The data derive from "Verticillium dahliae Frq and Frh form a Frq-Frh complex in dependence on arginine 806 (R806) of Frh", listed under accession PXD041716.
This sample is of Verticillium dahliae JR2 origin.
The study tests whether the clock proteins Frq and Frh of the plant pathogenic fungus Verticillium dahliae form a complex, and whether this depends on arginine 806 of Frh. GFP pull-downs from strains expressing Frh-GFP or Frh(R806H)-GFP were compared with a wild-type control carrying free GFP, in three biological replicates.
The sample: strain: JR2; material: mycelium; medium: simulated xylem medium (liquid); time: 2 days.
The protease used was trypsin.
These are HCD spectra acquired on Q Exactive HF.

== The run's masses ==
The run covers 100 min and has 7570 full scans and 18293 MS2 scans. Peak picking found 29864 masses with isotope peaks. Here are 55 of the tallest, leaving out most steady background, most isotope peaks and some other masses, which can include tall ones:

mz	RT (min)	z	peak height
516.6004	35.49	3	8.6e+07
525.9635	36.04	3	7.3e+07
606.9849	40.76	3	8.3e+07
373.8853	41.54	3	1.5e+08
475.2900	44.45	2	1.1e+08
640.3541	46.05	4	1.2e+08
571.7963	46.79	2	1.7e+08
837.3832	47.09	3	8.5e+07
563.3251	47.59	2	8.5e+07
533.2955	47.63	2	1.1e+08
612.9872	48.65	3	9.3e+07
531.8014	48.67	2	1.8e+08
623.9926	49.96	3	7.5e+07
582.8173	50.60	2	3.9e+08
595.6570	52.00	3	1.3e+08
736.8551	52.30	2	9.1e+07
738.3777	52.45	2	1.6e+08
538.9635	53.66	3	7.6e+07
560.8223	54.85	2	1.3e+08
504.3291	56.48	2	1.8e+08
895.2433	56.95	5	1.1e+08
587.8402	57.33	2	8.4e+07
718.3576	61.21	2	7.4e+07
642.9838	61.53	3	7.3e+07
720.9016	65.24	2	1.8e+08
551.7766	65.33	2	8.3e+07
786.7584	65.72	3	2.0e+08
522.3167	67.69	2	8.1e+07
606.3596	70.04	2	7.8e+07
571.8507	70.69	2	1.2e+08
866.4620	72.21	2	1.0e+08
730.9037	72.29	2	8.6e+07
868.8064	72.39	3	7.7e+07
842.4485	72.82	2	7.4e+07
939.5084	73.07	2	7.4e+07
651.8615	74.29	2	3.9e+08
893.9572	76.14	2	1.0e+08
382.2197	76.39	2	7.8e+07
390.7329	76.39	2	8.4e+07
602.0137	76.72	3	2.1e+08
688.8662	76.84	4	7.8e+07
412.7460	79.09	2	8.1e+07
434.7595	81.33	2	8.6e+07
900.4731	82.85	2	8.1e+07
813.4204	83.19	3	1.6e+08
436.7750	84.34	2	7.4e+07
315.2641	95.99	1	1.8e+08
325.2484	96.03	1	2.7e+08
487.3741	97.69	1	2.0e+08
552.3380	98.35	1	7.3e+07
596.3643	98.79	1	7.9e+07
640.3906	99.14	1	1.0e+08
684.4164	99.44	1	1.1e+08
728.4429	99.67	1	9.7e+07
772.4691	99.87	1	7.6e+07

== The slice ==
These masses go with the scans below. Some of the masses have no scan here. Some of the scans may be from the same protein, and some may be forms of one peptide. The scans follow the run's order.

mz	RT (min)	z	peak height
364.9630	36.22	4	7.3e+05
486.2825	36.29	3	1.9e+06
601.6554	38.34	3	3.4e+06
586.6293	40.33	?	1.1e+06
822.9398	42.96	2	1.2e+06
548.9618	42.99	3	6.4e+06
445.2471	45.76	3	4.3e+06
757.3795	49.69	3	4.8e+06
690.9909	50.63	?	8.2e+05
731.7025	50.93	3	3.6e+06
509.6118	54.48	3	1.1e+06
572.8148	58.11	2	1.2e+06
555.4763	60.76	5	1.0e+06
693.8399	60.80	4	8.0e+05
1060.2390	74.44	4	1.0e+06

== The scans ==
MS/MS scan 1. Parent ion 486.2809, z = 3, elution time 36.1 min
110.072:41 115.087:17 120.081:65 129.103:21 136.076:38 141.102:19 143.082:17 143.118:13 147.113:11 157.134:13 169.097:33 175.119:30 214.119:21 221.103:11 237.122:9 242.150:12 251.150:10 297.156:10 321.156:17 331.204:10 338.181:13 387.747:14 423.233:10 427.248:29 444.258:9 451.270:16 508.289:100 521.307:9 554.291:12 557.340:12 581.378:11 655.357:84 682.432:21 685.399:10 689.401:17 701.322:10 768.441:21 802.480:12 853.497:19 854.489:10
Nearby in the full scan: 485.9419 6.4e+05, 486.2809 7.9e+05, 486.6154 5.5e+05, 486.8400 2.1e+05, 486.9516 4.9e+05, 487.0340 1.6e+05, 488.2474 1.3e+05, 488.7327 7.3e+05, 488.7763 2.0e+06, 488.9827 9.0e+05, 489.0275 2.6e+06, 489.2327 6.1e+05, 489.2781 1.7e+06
Assigned peaks:
175.119: y1
338.181: y2
451.270: y3
508.289: y4
655.357: y5
768.441: y6
129.103: b2^2
521.307: b4
689.401: b6
802.480: b7
321.156: y2-NH3
141.102: int PA-CO
169.097: int PA
120.081: imm F
136.076: imm Y
Potential peptides:
1. KKTYPALFGLYR	firm

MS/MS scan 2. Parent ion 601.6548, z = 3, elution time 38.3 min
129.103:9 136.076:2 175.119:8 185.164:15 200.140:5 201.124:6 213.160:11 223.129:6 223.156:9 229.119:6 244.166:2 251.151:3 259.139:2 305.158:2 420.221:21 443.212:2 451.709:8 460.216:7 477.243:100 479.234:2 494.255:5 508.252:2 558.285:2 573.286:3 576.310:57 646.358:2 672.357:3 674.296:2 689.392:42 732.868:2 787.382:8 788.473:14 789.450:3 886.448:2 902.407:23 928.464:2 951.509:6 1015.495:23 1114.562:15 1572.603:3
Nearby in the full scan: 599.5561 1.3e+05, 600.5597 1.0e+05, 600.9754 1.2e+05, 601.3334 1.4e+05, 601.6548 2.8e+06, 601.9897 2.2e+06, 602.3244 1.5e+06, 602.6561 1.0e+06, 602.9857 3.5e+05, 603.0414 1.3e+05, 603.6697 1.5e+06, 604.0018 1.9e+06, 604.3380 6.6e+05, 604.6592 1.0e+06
Assigned peaks:
175.119: y1
420.221: y4
477.243: y5
576.310: y6
689.392: y7
788.473: y8
229.119: b2
573.286: b5
672.357: b6
787.382: b7
902.407: b8
451.709: b8^2
1015.495: b9
508.252: b9^2
1114.562: b10
259.139: y2-NH3
460.216: y5-NH3
201.124: a2
185.164: int IV-CO
213.160: int IV
443.212: int VDDI
Potential peptides:
1. VEKSEVDDIVLVGGSTR	firm

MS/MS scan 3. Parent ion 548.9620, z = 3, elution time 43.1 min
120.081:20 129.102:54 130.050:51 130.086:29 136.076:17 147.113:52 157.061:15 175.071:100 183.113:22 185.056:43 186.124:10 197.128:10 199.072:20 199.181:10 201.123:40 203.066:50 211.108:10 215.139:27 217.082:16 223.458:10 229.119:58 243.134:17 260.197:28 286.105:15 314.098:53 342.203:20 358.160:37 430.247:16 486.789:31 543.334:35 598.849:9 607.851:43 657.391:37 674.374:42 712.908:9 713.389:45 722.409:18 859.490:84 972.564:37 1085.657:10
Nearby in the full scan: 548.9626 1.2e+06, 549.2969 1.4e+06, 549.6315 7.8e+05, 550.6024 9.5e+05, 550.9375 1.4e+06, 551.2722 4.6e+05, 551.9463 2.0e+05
Assigned peaks:
147.113: y1
260.197: y2
674.374: y6
859.490: y8
430.247: y8^2
972.564: y9
486.789: y9^2
1085.657: y10
543.334: y10^2
607.851: y11^2
657.391: y12^2
203.066: b2
129.102: y1-H2O
130.086: y1-NH3
598.849: y11-H2O^2
712.908: y13-H2O^2
713.389: y13-NH3^2
185.056: b2-H2O
314.098: b3-H2O
175.071: a2
186.124: int GK
199.072: int SE-H2O
201.123: int EV-CO
211.108: int EV-H2O
215.139: int EI-CO
217.082: int SE
229.119: int EV
243.134: int EI
342.203: int VEI
358.160: int EVE
Potential peptides:
1. DSEVEIIGKGEEVIK	firm

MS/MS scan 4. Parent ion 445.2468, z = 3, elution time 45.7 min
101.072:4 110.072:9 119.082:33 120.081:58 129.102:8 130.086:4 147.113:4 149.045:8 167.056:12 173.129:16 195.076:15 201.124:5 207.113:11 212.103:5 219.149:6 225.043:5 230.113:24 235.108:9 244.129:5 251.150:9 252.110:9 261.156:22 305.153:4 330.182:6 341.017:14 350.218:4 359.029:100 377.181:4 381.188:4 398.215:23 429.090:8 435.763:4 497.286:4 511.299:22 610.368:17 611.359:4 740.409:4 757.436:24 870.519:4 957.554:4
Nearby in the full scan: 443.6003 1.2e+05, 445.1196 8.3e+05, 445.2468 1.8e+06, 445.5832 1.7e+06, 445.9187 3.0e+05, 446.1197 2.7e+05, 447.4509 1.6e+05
Assigned peaks:
147.113: y1
261.156: y2
398.215: y3
511.299: y4
610.368: y5
757.436: y6
870.519: y7
435.763: y7^2
957.554: y8
230.113: b2
377.181: b3
129.102: y1-H2O
130.086: y1-NH3
244.129: y2-NH3
381.188: y3-NH3
740.409: y6-NH3
212.103: b2-H2O
173.129: int SI-CO
201.124: int SI
207.113: int FS-CO
235.108: int FS
251.150: int LH
252.110: int HN
350.218: int VLH
497.286: int FVLH
101.072: imm Q
110.072: imm H
120.081: imm F
Potential peptides:
1. TQFSIFVLHNK	firm

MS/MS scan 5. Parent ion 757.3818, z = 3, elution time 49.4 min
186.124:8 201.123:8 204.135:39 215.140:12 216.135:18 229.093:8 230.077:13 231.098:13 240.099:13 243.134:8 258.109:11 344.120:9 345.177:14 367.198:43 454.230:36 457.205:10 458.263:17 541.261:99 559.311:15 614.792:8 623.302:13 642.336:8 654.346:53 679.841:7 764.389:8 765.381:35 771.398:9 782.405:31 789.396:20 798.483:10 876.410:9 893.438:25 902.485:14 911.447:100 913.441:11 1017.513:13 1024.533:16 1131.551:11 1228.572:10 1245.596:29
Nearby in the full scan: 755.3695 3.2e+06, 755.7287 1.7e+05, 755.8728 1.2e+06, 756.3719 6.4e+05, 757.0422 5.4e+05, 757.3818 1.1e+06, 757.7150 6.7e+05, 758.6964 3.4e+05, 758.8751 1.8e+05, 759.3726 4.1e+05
Assigned peaks: -
Potential peptides: no reliable match

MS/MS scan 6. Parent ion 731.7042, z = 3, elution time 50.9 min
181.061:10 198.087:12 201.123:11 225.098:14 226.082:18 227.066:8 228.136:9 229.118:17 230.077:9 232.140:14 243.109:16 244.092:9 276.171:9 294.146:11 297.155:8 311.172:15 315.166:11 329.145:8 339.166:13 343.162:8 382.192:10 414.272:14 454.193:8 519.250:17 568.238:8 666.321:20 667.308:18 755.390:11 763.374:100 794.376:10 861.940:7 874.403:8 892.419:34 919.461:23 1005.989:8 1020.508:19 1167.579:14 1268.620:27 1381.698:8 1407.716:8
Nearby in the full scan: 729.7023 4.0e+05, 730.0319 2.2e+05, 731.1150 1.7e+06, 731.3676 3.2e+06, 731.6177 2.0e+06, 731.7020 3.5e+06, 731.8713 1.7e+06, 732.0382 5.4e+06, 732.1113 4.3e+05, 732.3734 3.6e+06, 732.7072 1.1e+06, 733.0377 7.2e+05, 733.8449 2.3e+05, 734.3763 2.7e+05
Assigned peaks:
232.140: y2
519.250: y5
666.321: y6
763.374: y7
382.192: y7^2
892.419: y8
1020.508: y9
1167.579: y10
1268.620: y11
1381.698: y12
755.390: y13^2
861.940: y15^2
919.461: y16^2
243.109: b2
874.403: y8-H2O
225.098: b2-H2O
226.082: b2-NH3
339.166: b3-NH3
454.193: b4-NH3
568.238: b5-NH3
667.308: b6-NH3
794.376: b7-H2O
201.123: int ID-CO
228.136: int NI
229.118: int ID
230.077: int DN
276.171: int FK
329.145: int DNV
343.162: int NID
Potential peptides:
1. QNIDNVQITFKEPFGTEGR	firm

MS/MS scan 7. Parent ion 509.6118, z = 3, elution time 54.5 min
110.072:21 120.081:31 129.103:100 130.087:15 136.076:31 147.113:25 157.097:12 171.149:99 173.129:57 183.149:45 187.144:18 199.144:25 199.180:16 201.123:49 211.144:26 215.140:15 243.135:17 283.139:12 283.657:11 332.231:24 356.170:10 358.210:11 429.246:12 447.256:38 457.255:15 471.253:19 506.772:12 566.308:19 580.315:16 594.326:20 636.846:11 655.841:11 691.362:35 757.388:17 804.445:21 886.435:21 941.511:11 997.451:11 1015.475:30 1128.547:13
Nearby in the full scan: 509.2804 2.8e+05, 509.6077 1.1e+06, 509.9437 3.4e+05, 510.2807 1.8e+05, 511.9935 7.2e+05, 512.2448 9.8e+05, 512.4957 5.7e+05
Assigned peaks:
147.113: y1
332.231: y3
447.256: y4
594.326: y5
757.388: y6
886.435: y7
1015.475: y8
199.144: b2
129.103: y1-H2O
130.087: y1-NH3
429.246: y4-H2O
655.841: y11-H2O^2
171.149: a2
173.129: int SL-CO
201.123: int SL
215.140: int IE-CO
243.135: int IE
120.081: imm F
136.076: imm Y
Potential peptides:
1. VVSLIEEYFN(deam)GKK	firm

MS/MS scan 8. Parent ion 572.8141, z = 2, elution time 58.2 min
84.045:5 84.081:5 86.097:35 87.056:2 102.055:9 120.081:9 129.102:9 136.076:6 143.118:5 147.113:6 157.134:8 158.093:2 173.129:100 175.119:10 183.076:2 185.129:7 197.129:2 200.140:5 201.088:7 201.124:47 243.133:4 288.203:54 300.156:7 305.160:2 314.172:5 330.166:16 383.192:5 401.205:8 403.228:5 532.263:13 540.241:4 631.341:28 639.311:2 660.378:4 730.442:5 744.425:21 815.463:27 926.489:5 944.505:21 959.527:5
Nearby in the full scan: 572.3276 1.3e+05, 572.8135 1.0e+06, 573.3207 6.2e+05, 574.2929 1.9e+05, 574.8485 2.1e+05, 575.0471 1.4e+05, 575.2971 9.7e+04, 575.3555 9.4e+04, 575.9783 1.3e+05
Assigned peaks:
175.119: y1
288.203: y2
403.228: y3
631.341: y5
744.425: y6
815.463: y7
944.505: y8
201.124: b2
330.166: b3
401.205: b4
158.093: y1-NH3
926.489: y8-H2O
383.192: b4-H2O
173.129: a2
157.134: int AL-CO
183.076: int EA-H2O
185.129: int AL
201.088: int EA
243.133: int LE
314.172: int LEA
84.045: imm E-H2O
86.097: imm L/I
102.055: imm E
Potential peptides:
1. SLEALVEDIR	firm

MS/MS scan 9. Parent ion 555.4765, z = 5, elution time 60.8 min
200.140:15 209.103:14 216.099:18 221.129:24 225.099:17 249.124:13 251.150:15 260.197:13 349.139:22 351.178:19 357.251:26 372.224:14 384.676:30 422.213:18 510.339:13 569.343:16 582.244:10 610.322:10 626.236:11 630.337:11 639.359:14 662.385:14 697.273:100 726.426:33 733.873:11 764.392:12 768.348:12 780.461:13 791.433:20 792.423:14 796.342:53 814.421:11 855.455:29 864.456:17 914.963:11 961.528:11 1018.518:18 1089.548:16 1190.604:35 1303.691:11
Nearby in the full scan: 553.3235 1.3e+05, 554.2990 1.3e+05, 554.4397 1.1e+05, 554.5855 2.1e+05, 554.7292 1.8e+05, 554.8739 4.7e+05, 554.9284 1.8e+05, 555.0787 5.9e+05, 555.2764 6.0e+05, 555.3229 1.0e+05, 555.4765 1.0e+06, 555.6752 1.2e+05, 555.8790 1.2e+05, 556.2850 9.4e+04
Assigned peaks:
260.197: y2
510.339: y4
855.455: y7
1018.518: y8
1089.548: y9
1190.604: y10
1303.691: y11
764.392: y13^2
864.456: y15^2
914.963: y16^2
610.322: y16^3
351.178: b4
422.213: b5
582.244: b6
697.273: b7
349.139: b7^2
796.342: b8
768.348: a8
209.103: int AH
221.129: int FT-CO
225.099: int SH
249.124: int FT
251.150: int HI
Potential peptides:
1. AAAHAC(cam)DVFTTVSHITAYESEHLLK with an M+2 precursor	firm

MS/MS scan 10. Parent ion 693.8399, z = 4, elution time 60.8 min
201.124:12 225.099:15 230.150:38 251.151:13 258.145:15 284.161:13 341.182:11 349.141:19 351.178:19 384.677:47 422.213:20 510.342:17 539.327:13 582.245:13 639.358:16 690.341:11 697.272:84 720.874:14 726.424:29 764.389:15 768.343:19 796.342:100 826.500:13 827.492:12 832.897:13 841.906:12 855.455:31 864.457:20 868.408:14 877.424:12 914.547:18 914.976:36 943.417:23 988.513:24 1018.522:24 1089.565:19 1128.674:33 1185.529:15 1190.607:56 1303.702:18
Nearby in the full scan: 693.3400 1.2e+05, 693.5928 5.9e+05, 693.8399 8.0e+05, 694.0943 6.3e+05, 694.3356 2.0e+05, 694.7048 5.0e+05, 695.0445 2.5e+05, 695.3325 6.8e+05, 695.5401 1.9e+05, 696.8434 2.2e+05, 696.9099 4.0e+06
Assigned peaks:
510.342: y4
726.424: y6
855.455: y7
1018.522: y8
1089.565: y9
1190.607: y10
1303.702: y11
720.874: y12^2
764.389: y13^2
864.457: y15^2
914.976: y16^2
988.513: y17^2
351.178: b4
422.213: b5
582.245: b6
697.272: b7
349.141: b7^2
796.342: b8
943.417: b9
841.906: b16^2
877.424: b17^2
832.897: b16-H2O^2
868.408: b17-H2O^2
768.343: a8
201.124: int TV
225.099: int SH
251.151: int HI
Potential peptides:
1. AAAHAC(cam)DVFTTVSHITAYESEHLLK with an M+1 precursor	firm

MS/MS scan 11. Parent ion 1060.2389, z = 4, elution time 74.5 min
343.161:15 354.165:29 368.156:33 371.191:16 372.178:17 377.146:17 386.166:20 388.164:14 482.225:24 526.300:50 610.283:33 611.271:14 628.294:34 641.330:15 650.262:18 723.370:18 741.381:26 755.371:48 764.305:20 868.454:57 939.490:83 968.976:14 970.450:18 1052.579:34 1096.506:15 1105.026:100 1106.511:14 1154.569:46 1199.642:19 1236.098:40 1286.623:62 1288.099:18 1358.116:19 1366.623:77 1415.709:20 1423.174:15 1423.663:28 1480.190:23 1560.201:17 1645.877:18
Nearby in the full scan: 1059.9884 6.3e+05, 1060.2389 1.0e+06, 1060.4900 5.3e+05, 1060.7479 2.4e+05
Assigned peaks:
526.300: y4
641.330: y5
755.371: y6
868.454: y7
939.490: y8
1052.579: y9
1199.642: y10
1415.709: y12
968.976: y16^2
1105.026: y19^2
1154.569: y20^2
1236.098: y21^2
1286.623: y22^2
1366.623: y23^2
1423.174: y24^2
1480.190: y25^2
1560.201: y26^2
372.178: b3
628.294: b5
741.381: b6
970.450: b8
1096.506: y19-NH3^2
1358.116: y23-NH3^2
354.165: b3-H2O
482.225: b4-H2O
610.283: b5-H2O
611.271: b5-NH3
723.370: b6-H2O
343.161: int LND
368.156: int EQQ-H2O
371.191: int IEQ
377.146: int NDF
386.166: int EQQ
388.164: int C(cam)NL
Potential peptides:
1. EIEQQLNDFC(cam)NLC(cam)TYVSGQYDKDESFLALNDHLEK with an M+2 precursor	good

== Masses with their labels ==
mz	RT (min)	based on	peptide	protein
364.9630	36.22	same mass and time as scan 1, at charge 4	KKTYPALFGLYR	Glucose-6-phosphate 1-dehydrogenase (A0A2J8CK83)
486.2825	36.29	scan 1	KKTYPALFGLYR	Glucose-6-phosphate 1-dehydrogenase (A0A2J8CK83)
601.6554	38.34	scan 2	VEKSEVDDIVLVGGSTR	Endoplasmic reticulum chaperone BiP (A0AA44WLV1)
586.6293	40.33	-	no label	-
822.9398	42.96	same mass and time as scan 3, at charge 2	DSEVEIIGKGEEVIK	Elongation factor Tu (A0A2J8D5X0)
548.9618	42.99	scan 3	DSEVEIIGKGEEVIK	Elongation factor Tu (A0A2J8D5X0)
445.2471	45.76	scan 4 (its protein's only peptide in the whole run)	TQFSIFVLHNK	Uncharacterized protein (A0A444S6Q3) (rests on one peptide)
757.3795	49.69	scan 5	no label	-
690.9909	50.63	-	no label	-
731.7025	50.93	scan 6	QNIDNVQITFKEPFGTEGR	Glucose-6-phosphate 1-dehydrogenase (A0A2J8CK83)
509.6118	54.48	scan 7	VVSLIEEYFN(deam)GKK	Endoplasmic reticulum chaperone BiP (A0AA44WLV1)
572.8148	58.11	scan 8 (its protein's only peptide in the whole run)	SLEALVEDIR	Riboflavin kinase (A0A366P7M9) (rests on one peptide)
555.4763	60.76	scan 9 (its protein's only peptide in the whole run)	AAAHAC(cam)DVFTTVSHITAYESEHLLK with an M+2 precursor	Glycogen [starch] synthase (A0A444RV26) (rests on one peptide)
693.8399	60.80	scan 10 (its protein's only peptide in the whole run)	AAAHAC(cam)DVFTTVSHITAYESEHLLK with an M+1 precursor	Glycogen [starch] synthase (A0A444RV26) (rests on one peptide)
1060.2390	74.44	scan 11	EIEQQLNDFC(cam)NLC(cam)TYVSGQYDKDESFLALNDHLEK with an M+2 precursor	Glucose-6-phosphate 1-dehydrogenase (A0A2J8CK83)

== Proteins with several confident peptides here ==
- Scans 1, 6 and 11: 3 peptides of Glucose-6-phosphate 1-dehydrogenase (BJF96_g4706, A0A2J8CK83). These scans cover residues 31-42, 79-113 and 215-233 of its 506 residues.
- Scans 2 and 7: 2 peptides of Endoplasmic reticulum chaperone BiP (BJF96_g2761, A0AA44WLV1). These scans cover residues 362-378 and 382-394 of its 666 residues.